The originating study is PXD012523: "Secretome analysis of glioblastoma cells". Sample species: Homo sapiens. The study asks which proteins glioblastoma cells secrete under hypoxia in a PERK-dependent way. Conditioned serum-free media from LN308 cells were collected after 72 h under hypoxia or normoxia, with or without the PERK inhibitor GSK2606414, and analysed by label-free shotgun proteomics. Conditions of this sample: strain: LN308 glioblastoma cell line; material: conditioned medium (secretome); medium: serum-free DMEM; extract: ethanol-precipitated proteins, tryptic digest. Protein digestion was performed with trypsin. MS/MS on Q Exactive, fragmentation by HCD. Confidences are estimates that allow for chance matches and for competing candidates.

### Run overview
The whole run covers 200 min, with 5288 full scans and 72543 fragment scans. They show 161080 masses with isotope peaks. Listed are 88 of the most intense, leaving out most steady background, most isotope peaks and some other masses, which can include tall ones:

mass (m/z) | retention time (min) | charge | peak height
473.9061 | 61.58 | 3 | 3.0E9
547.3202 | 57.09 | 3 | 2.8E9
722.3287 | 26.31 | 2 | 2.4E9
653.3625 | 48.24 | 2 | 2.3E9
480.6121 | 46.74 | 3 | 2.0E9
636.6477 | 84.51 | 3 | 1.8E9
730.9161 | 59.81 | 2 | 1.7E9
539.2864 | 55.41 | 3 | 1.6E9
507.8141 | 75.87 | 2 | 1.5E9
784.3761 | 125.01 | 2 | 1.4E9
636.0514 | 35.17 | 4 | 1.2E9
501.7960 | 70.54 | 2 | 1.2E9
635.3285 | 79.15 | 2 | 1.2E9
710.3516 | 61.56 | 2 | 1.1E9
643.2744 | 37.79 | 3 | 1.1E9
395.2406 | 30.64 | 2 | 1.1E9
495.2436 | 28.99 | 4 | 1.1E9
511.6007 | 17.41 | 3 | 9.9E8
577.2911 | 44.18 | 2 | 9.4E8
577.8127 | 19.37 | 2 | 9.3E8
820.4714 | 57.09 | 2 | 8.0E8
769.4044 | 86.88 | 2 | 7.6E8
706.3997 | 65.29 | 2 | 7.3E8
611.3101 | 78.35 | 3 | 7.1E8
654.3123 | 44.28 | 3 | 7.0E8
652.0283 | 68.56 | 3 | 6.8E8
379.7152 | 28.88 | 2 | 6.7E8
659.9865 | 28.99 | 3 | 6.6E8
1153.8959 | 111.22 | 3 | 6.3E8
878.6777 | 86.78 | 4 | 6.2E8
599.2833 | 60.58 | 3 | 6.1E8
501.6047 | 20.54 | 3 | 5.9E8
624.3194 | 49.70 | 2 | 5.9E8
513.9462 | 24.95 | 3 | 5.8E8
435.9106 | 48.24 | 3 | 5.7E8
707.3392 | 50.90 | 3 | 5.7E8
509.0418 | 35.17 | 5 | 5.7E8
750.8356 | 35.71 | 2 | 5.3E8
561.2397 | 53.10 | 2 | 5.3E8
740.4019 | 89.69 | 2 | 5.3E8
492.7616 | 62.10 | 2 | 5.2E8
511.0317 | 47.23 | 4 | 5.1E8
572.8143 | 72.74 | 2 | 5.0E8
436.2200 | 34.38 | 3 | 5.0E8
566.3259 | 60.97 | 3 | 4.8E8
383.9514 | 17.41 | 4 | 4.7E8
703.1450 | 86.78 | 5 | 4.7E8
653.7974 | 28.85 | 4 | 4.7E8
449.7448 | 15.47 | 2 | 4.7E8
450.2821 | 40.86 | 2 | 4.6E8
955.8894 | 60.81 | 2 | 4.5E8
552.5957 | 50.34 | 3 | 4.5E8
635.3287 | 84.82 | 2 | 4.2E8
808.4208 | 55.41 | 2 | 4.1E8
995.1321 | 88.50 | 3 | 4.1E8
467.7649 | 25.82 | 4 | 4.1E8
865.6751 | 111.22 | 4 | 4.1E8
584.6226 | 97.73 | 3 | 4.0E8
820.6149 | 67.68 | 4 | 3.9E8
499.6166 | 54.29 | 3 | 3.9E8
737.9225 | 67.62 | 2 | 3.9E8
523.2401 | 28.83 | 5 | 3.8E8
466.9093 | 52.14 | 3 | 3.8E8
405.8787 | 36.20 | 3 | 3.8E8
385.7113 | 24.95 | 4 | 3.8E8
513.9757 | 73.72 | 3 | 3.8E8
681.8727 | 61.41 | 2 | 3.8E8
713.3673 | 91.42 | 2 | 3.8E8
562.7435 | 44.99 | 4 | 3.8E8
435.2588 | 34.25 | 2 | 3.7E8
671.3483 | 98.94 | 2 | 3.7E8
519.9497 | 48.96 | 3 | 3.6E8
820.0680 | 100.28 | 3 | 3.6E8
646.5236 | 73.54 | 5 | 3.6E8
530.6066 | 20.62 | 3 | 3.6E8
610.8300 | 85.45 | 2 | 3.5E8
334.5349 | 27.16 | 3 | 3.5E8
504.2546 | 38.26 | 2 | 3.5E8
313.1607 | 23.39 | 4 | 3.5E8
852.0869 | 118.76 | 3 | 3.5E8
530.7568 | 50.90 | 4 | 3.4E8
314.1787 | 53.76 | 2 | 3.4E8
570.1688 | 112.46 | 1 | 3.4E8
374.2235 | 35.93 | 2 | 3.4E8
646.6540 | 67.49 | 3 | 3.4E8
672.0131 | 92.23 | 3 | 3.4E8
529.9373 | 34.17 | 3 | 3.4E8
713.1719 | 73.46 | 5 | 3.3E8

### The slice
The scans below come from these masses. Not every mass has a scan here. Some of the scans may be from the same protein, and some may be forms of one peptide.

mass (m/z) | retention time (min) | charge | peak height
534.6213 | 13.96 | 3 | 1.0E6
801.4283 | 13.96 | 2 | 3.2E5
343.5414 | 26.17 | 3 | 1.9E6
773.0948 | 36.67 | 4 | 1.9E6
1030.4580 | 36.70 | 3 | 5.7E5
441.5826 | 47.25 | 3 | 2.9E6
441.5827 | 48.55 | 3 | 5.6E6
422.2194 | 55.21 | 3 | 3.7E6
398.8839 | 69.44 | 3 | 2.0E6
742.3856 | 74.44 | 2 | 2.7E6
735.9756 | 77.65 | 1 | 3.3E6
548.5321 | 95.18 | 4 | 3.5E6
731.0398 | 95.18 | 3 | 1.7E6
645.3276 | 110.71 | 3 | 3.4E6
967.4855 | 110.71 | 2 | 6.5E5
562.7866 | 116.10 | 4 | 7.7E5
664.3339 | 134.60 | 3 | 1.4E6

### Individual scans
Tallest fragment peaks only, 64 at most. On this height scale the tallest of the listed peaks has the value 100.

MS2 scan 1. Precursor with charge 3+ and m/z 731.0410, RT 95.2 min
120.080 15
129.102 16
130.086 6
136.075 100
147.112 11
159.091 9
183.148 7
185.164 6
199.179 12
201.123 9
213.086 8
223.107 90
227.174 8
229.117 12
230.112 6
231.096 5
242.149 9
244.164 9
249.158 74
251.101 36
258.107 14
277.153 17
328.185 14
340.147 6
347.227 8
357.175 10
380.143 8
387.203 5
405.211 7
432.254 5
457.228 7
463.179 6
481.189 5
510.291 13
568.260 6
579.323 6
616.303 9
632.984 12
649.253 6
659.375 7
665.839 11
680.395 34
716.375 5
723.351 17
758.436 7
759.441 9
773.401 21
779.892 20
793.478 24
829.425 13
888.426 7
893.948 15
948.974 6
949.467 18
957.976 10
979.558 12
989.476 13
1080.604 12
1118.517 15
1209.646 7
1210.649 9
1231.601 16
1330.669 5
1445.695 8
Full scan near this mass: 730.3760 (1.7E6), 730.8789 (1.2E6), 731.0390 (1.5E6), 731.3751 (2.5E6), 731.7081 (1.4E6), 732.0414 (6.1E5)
Ions assigned: y1 +K (147.112), y3 +RE (432.254), y4 +F (579.323), y5 +H (716.375), y6 +G (773.401), y6++ (387.203), y7 +D (888.426), y8 +T (989.476), y9 +E (1118.517), y10 +L (1231.601), y10++ (616.303), y11 +V (1330.669), y11++ (665.839), y12 +D (1445.695), y12++ (723.351), y13++ +I (779.892), y14++ +V (829.425), y15++ +E (893.948), y16++ +Q (957.976), b2 +YL (277.153), b3 +Q (405.211), y1-H2O (129.102), y1-NH3 (130.086), y16-H2O++ (948.974), b16-H2O++ (949.467), a2 (249.158), int(EV-CO) (201.123), int(ET-H2O) (213.086), int(EV) (229.117), int(QE-CO) (230.112), int(ET) (231.096), int(LQ) (242.149), int(QE) (258.107), int(VID) (328.185), int(QEV) (357.175), int(EVID) (457.228), immonium F (120.080), immonium Y (136.075)
Peptide: YLQEVIDVLETDGHFREK
Reliability: 99%
Next best: none close

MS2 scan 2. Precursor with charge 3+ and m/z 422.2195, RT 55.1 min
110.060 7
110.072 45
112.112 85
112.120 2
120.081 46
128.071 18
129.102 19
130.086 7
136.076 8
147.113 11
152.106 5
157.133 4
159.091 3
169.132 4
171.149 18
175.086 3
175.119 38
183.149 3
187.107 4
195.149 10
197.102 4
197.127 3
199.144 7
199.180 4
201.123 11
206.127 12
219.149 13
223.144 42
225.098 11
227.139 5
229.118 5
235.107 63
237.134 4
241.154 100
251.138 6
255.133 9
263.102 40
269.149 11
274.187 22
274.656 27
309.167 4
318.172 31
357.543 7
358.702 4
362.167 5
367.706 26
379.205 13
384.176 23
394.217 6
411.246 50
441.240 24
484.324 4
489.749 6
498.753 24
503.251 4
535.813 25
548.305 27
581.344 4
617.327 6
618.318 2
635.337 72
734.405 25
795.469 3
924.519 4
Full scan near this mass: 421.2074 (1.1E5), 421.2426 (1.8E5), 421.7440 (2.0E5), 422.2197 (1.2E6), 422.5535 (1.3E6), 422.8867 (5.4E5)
Ions assigned: y1 +R (175.119), y2 +V (274.187), y3 +H (411.246), y3++ (206.127), y4 +H (548.305), y4++ (274.656), y5 +S (635.337), y5++ (318.172), y6 +V (734.405), y6++ (367.706), y7++ +F (441.240), y8++ +D (498.753), b2 +(+26)-EL (269.149), b3 +D (384.176), y3-NH3 (394.217), y5-H2O (617.327), y5-H2O++ (309.167), y6-H2O++ (358.702), y8-H2O++ (489.749), b2-H2O (251.138), a1 (128.071), a2 (241.154), int(VS) (187.107), int(SH-CO) (197.102), int(LD-CO) (201.123), int(SH) (225.098), int(LD) (229.118), int(DF-CO) (235.107), int(HV) (237.134), int(DF) (263.102), immonium H (110.072), immonium F (120.081)
Peptide: (+26)-ELDFVSHHVR
Reliability: 85%
Next best: none close

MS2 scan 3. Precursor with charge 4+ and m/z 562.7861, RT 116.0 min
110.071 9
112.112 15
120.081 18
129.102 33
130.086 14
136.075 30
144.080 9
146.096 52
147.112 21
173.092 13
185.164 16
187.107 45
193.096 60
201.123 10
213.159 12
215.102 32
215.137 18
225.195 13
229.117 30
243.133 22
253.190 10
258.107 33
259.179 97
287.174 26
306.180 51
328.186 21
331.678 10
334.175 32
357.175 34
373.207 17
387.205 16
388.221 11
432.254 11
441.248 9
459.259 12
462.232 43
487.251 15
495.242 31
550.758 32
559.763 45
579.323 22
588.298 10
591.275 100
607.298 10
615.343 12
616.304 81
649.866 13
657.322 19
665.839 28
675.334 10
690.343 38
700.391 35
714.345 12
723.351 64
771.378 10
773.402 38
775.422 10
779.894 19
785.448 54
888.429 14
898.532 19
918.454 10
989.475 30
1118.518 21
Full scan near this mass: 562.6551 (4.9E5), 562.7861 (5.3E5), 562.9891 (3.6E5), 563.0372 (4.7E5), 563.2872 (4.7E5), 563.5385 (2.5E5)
Against scan 1, this peptide measures about 57.01 Da heavier. Recurring here: that scan's y6++, y7, y8, y9, y10++, y11++, y12++ and y13++. Shifted by that mass: that scan's b2 to 334.175, b3 to 462.232.
Ions assigned: y1 +K (147.112), y3 +RE (432.254), y4 +F (579.323), y6 +GH (773.402), y6++ (387.205), y7 +D (888.429), y8 +T (989.475), y8++ (495.242), y9 +E (1118.518), y9++ (559.763), y10++ +L (616.304), y11++ +V (665.839), y12++ +D (723.351), y13++ +I (779.894), b2 +(cam)-YL (334.175), b3 +Q (462.232), b4 +E (591.275), b5 +V (690.343), b7 +ID (918.454), y1-H2O (129.102), y1-NH3 (130.086), y9-H2O++ (550.758), y10-H2O++ (607.298), y11-NH3++ (657.322), y12-H2O++ (714.345), y13-NH3++ (771.378), a1 (193.096), a2 (306.180), int(VI-CO) (185.164), int(DV-CO) (187.107), int(EV-CO) (201.123), int(VI) (213.159), int(DV) (215.102), int(LE-CO) (215.137), int(EV) (229.117), int(LE) (243.133), int(QE) (258.107), int(VID) (328.186), int(QEV) (357.175), immonium H (110.071), immonium F (120.081), immonium Y (136.075)
Peptide: (cam)-YLQEVIDVLETDGHFREK
Reliability: 70%
Next best: none close

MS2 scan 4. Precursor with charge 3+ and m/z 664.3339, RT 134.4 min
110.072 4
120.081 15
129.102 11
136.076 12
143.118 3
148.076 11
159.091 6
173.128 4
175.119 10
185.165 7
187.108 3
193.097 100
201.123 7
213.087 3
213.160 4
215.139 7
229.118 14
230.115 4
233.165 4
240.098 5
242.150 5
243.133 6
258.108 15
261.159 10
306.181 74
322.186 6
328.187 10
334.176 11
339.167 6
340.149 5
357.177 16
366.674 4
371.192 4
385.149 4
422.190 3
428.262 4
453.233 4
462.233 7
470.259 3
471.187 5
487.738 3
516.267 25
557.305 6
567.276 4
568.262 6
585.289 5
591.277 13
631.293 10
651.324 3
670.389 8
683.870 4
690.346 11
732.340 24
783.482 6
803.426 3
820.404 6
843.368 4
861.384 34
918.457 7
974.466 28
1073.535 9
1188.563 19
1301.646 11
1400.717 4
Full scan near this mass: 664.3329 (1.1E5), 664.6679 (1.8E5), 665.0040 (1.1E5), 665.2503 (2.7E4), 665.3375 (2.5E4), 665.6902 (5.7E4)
Ions assigned: y1 +R (175.119), y2 +F (322.186), y4 +GH (516.267), y5 +D (631.293), y6 +T (732.340), y6++ (366.674), y7 +E (861.384), y8 +L (974.466), y8++ (487.738), y9 +V (1073.535), y10 +D (1188.563), y11 +I (1301.646), y11++ (651.324), y12 +V (1400.717), b2 +(cam)-YL (334.176), b3 +Q (462.233), b4 +E (591.277), b5 +V (690.346), b6 +I (803.426), b7 +D (918.457), y7-H2O (843.368), y7-H2O++ (422.190), y14-H2O++ (820.404), a1 (193.097), a2 (306.181), int(VI-CO) (185.165), int(EV-CO) (201.123), int(VI) (213.160), int(LE-CO) (215.139), int(EV) (229.118), int(QE-CO) (230.115), int(QE-H2O) (240.098), int(LQ) (242.150), int(LE) (243.133), int(QE) (258.108), int(VID) (328.187), int(QEV-H2O) (339.167), int(QEV) (357.177), int(LQE) (371.192), int(LQEV) (470.259), immonium H (110.072), immonium F (120.081), immonium Y (136.076)
Peptide: (cam)-YLQEVIDVLETDGHFR
Reliability: 75%
Next best: none close

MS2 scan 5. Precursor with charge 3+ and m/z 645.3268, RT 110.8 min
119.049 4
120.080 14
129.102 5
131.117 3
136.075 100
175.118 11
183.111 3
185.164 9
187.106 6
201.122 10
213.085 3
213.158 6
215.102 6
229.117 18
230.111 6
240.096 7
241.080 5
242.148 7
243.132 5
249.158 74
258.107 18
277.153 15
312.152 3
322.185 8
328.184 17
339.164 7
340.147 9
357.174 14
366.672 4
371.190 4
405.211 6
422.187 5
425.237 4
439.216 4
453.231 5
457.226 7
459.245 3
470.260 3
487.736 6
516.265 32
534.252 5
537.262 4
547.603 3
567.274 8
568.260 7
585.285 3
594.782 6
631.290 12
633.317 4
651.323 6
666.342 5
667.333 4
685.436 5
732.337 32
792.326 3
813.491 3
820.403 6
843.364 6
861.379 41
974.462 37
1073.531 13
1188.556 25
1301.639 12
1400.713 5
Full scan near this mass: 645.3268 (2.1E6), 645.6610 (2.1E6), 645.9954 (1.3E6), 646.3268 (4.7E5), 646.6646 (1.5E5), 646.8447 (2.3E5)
Against scan 1, the neutral mass is about 257.14 Da lighter. Shared peaks include scan 1's b2 and b3. Shifted by that mass: scan 1's y3 to 175.118 (y1 here), y4 to 322.185 (y2 here), y5 to 459.245 (y3 here), y6 to 516.265 (y4 here), y7 to 631.290 (y5 here).
Ions assigned: y1 +R (175.118), y2 +F (322.185), y3 +H (459.245), y4 +G (516.265), y5 +D (631.290), y6 +T (732.337), y6++ (366.672), y7 +E (861.379), y8 +L (974.462), y8++ (487.736), y9 +V (1073.531), y10 +D (1188.556), y10++ (594.782), y11 +I (1301.639), y11++ (651.323), y12 +V (1400.713), b2 +YL (277.153), b3 +Q (405.211), b4 +E (534.252), b5 +V (633.317), y7-H2O (843.364), y7-H2O++ (422.187), y14-H2O++ (820.403), a2 (249.158), int(VI-CO) (185.164), int(DV-CO) (187.106), int(EV-CO) (201.122), int(VI) (213.158), int(DV) (215.102), int(EV) (229.117), int(QE-CO) (230.111), int(QE-H2O) (240.096), int(LQ) (242.148), int(LE) (243.132), int(QE) (258.107), int(VID) (328.184), int(QEV-H2O) (339.164), int(QEV) (357.174), int(LQE) (371.190), int(EVID) (457.226), int(LQEV) (470.260), immonium F (120.080), immonium Y (136.075)
Peptide: YLQEVIDVLETDGHFR
Reliability: 99%
Next best: none close

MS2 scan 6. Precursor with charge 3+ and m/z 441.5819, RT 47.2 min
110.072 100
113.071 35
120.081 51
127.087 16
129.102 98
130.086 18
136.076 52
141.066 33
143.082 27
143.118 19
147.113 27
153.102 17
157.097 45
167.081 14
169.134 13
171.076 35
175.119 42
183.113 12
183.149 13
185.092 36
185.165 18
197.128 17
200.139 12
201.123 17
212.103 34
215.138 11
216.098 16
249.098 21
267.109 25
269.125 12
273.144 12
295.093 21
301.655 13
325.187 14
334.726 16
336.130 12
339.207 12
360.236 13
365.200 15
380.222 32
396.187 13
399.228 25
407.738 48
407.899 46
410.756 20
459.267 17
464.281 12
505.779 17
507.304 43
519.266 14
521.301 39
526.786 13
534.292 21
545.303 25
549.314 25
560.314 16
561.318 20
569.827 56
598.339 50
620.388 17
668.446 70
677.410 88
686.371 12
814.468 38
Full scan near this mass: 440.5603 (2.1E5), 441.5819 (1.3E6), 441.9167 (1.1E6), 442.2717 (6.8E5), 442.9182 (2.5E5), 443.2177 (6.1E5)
Ions assigned: y1 +K (147.113), y3 +GR (360.236), y4 +F (507.304), y5 +L (620.388), y6 +G (677.410), y6++ (339.207), y7 +H (814.468), y7++ (407.738), y8++ +L (464.281), y9++ +N (521.301), y10++ +P (569.827), y10+++ (380.222), y11++ +G (598.339), b2 +(+26)-TG (185.092), b4 +PN (396.187), y1-H2O (129.102), y1-NH3 (130.086), y7-NH3++ (399.228), y10-NH3++ (561.318), b2-H2O (167.081), a2 (157.097), int(PN) (212.103), int(GPN) (269.125), int(PNL) (325.187), int(PNLHG) (519.266), immonium H (110.072), immonium F (120.081)
Peptide: (+26)-TGPNLHGLFGRK
Reliability: 85%
Next best: none close

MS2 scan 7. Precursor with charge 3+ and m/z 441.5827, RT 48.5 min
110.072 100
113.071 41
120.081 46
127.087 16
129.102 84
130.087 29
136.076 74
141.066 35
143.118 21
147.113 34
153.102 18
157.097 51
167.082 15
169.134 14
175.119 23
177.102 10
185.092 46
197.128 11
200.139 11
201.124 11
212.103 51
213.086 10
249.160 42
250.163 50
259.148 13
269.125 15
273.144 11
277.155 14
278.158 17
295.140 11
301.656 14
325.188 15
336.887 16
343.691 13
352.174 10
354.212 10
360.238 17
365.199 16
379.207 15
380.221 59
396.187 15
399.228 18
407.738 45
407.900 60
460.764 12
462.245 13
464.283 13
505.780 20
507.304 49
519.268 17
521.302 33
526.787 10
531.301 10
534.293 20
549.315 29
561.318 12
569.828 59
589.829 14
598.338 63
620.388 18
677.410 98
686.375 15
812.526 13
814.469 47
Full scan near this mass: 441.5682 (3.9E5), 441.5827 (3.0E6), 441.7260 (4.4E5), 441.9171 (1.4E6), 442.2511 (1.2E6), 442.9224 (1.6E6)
Same precursor as scan 6. Shared peaks include scan 6's y6, y7, y7++, y8++, y9++, y10++, y10+++ and y11++.
Ions assigned: y1 +K (147.113), y3 +GR (360.238), y4 +F (507.304), y5 +L (620.388), y6 +G (677.410), y7 +H (814.469), y7++ (407.738), y8++ +L (464.283), y9++ +N (521.302), y10++ +P (569.828), y10+++ (380.221), y11++ +G (598.338), b2 +(+26)-TG (185.092), b4 +PN (396.187), y1-H2O (129.102), y1-NH3 (130.087), y7-NH3++ (399.228), y10-NH3++ (561.318), y11-NH3++ (589.829), b2-H2O (167.082), a2 (157.097), int(PN) (212.103), int(GPN) (269.125), int(PNL) (325.188), int(PNLH) (462.245), int(PNLHG) (519.268), immonium H (110.072), immonium F (120.081)
Peptide: (+26)-TGPNLHGLFGRK
Reliability: 85%
Next best: none close

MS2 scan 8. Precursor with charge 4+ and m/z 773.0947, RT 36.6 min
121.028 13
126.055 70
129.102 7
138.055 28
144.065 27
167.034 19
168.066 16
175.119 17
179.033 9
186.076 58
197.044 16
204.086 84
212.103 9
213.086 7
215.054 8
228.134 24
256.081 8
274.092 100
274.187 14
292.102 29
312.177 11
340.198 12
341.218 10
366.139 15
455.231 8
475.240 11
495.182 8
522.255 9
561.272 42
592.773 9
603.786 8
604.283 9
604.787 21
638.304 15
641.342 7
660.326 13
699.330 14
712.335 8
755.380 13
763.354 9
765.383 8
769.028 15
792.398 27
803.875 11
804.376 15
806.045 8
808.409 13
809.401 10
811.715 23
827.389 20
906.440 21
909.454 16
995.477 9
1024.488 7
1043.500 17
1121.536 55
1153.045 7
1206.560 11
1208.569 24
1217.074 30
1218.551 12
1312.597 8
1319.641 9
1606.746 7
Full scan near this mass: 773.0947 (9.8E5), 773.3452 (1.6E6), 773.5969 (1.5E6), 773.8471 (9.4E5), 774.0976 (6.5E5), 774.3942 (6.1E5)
Ions assigned: y1 +R (175.119), y2 +H (312.177), y3 +Y (475.240), y4 +Y (638.304), y6 +GL (808.409), y7 +T (909.454), y7++ (455.231), y8 +D (1024.488), y9 +P (1121.536), y9++ (561.272), y10 +S (1208.569), y10++ (604.787), y14 (1606.746), y14++ (803.875), y20++ (1153.045), y20+++ (769.028), b8 (827.389), b10 +PA (995.477), b13 +TES (1312.597), b12-H2O++ (604.283), oxonium HexNAc fragment (138.055), oxonium HexNAc fragment (144.065), oxonium HexNAc-2H2O (168.066), oxonium HexNAc-H2O (186.076), oxonium HexNAc (204.086), oxonium NeuAc-H2O (274.092), oxonium NeuAc (292.102), oxonium HexHexNAc (366.139), Y0+++ (811.715), Y0++ (1217.074), int(PN) (212.103), int(PD) (213.086), int(PNK) (340.198), int(PNKEET) (699.330), y14++ isotope (804.376)
Peptide: GAPNKEETPATESPDTGLYYHR with O-linked sugar of composition HexNAc1Hex1NeuAc1 (+656.228 Da); the site is not settled
Reliability: 90%
Next best: none close

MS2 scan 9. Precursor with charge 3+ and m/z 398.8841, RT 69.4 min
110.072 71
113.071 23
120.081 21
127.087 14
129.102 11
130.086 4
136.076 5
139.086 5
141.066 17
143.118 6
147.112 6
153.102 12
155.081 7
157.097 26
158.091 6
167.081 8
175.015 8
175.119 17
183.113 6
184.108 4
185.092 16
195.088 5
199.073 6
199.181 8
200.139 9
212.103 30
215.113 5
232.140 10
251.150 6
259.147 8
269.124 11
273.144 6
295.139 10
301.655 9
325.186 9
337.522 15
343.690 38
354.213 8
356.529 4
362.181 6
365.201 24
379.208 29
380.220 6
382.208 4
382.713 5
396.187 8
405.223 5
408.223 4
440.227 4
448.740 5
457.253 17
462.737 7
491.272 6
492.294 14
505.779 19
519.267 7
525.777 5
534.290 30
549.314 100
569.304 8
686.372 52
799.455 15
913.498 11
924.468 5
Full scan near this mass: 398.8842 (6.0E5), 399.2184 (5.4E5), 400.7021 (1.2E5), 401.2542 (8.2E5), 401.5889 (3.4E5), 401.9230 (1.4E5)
Against scan 6, the neutral mass is about 128.09 Da lighter. Recurring here: scan 6's b2 and b4. Shifted by that mass: that scan's y3 to 232.140 (y2 here), y4 to 379.208 (y3 here), y5 to 492.294 (y4 here), y6 to 549.314 (y5 here), y7 to 686.372 (y6 here).
Ions assigned: y1 +R (175.119), y2 +G (232.140), y3 +F (379.208), y4 +L (492.294), y5 +G (549.314), y6 +H (686.372), y6++ (343.690), y7 +L (799.455), y8 +N (913.498), y8++ (457.253), y9++ +P (505.779), y9+++ (337.522), y10++ +G (534.290), y10+++ (356.529), b2 +(+26)-TG (185.092), b4 +PN (396.187), y1-NH3 (158.091), y2-NH3 (215.113), y3-NH3 (362.181), y8-NH3++ (448.740), y10-NH3++ (525.777), b2-H2O (167.081), a2 (157.097), int(GP-CO) (127.087), int(GP) (155.081), int(PN-CO) (184.108), int(HG) (195.088), int(PN) (212.103), int(LH) (251.150), int(GPN) (269.124), int(PNL) (325.186), int(GPNL) (382.208), int(PNLHG) (519.267), immonium H (110.072), immonium F (120.081)
Peptide: (+26)-TGPNLHGLFGR
Reliability: 85%
Next best: none close

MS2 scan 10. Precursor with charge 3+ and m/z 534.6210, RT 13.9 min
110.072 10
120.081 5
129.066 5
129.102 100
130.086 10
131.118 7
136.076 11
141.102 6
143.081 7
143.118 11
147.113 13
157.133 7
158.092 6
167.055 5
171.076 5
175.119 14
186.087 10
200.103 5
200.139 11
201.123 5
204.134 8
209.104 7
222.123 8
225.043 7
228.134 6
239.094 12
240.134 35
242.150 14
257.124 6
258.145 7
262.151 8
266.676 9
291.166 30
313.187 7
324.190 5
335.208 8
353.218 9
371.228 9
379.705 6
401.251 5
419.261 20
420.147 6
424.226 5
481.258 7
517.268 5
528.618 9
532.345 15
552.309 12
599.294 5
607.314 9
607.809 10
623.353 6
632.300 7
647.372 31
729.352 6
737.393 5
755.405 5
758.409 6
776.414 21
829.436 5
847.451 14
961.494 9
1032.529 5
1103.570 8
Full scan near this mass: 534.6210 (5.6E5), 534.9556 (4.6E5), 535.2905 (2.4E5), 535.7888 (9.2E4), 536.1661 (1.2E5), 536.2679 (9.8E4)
Ions assigned: y1 +K (147.113), y2 +G (204.134), y3 +S (291.166), y4 +K (419.261), y5 +I (532.345), y5++ (266.676), y6 +D (647.372), y6++ (324.190), y7 +E (776.414), y8 +A (847.451), y8++ (424.226), y9 +N (961.494), y10 +A (1032.529), y11 +A (1103.570), b2 +EK (258.145), b3 +L (371.228), b7 (755.405), y1-H2O (129.102), y1-NH3 (130.086), y4-H2O (401.251), y7-H2O (758.409), y7-H2O++ (379.705), y8-H2O (829.436), y12-H2O++ (607.314), y12-NH3++ (607.809), b2-H2O (240.134), b3-H2O (353.218), b5-H2O (552.309), b6-H2O (623.353), b7-H2O (737.393), p-H2O+++ (528.618), int(AA) (143.081), int(AN-CO) (158.092), int(AN) (186.087), int(QA) (200.103), int(LQ) (242.150), int(AAN) (257.124), int(LQA) (313.187)
Peptide: EKLQAANAEDIKSGK
Reliability: 99%
Next best: none close

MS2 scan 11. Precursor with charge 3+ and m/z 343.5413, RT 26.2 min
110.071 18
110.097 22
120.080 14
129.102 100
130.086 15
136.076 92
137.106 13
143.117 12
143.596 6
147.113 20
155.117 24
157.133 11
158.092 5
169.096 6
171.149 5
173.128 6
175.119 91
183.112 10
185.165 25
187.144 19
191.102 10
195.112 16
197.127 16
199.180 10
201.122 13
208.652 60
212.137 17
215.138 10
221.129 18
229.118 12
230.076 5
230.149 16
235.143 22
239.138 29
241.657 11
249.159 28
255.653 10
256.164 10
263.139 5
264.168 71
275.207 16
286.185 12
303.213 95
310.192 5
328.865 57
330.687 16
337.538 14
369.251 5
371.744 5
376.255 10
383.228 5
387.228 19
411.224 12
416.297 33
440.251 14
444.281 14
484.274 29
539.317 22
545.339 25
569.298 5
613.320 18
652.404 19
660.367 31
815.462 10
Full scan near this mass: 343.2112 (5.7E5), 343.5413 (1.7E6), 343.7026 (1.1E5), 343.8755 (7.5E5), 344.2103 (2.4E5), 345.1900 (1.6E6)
Ions assigned: y1 +R (175.119), y2 +K (303.213), y3 +L (416.297), y3++ (208.652), y4 +E (545.339), y5 +D (660.367), y5++ (330.687), y6++ +L (387.228), b2 +(+26)-TK (256.164), b3 +L (369.251), b4 +D (484.274), b5 +E (613.320), y1-NH3 (158.092), y2-NH3 (286.185), y2-NH3++ (143.596), y4-H2O++ (264.168), b2-NH3 (239.138), p-H2O+++ (337.538), int(LD-CO) (201.122), int(LD) (229.118)
Peptide: (+26)-TKLDELKR
Reliability: 85%
Next best: none close

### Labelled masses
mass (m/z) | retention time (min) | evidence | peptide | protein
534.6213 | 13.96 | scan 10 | EKLQAANAEDIKSGK | NUCB1
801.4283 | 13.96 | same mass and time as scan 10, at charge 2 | EKLQAANAEDIKSGK | NUCB1
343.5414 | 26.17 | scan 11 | (+26)-TKLDELKR | NUCB1 (or a close relative)
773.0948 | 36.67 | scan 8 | GAPNKEETPATESPDTGLYYHR with O-linked sugar of composition HexNAc1Hex1NeuAc1 (+656.228 Da); the site is not settled | NUCB1
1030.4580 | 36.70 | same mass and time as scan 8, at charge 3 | GAPNKEETPATESPDTGLYYHR with O-linked sugar of composition HexNAc1Hex1NeuAc1 (+656.228 Da) (unlocalised) | NUCB1
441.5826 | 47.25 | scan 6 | (+26)-TGPNLHGLFGRK | CYCS
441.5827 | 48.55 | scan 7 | (+26)-TGPNLHGLFGRK | CYCS
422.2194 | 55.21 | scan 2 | (+26)-ELDFVSHHVR | NUCB1
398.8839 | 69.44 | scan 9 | (+26)-TGPNLHGLFGR | CYCS
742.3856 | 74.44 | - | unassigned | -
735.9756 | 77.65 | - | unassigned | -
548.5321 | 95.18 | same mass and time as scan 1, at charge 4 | YLQEVIDVLETDGHFREK | NUCB1
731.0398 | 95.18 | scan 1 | YLQEVIDVLETDGHFREK | NUCB1
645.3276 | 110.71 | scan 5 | YLQEVIDVLETDGHFR | NUCB1
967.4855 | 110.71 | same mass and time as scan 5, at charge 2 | YLQEVIDVLETDGHFR | NUCB1
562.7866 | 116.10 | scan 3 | (cam)-YLQEVIDVLETDGHFREK (uncertain) | NUCB1, if the peptide is right
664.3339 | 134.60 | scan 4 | (cam)-YLQEVIDVLETDGHFR (uncertain) | NUCB1, if the peptide is right

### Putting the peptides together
- Scans 1, 2, 5, 8, 10 and 11: 6 peptides of Nucleobindin-1 (NUCB1, Q02818). These scans cover residues 32-84 and 88-105 of its 461 residues. 1 of the peptides could also come from a close relative. Scans 3 and 4 may belong here too.
- Scans 6, 7 and 9: 2 peptides of Cytochrome c (CYCS, P99999). These scans cover residues 29-40 of its 105 residues.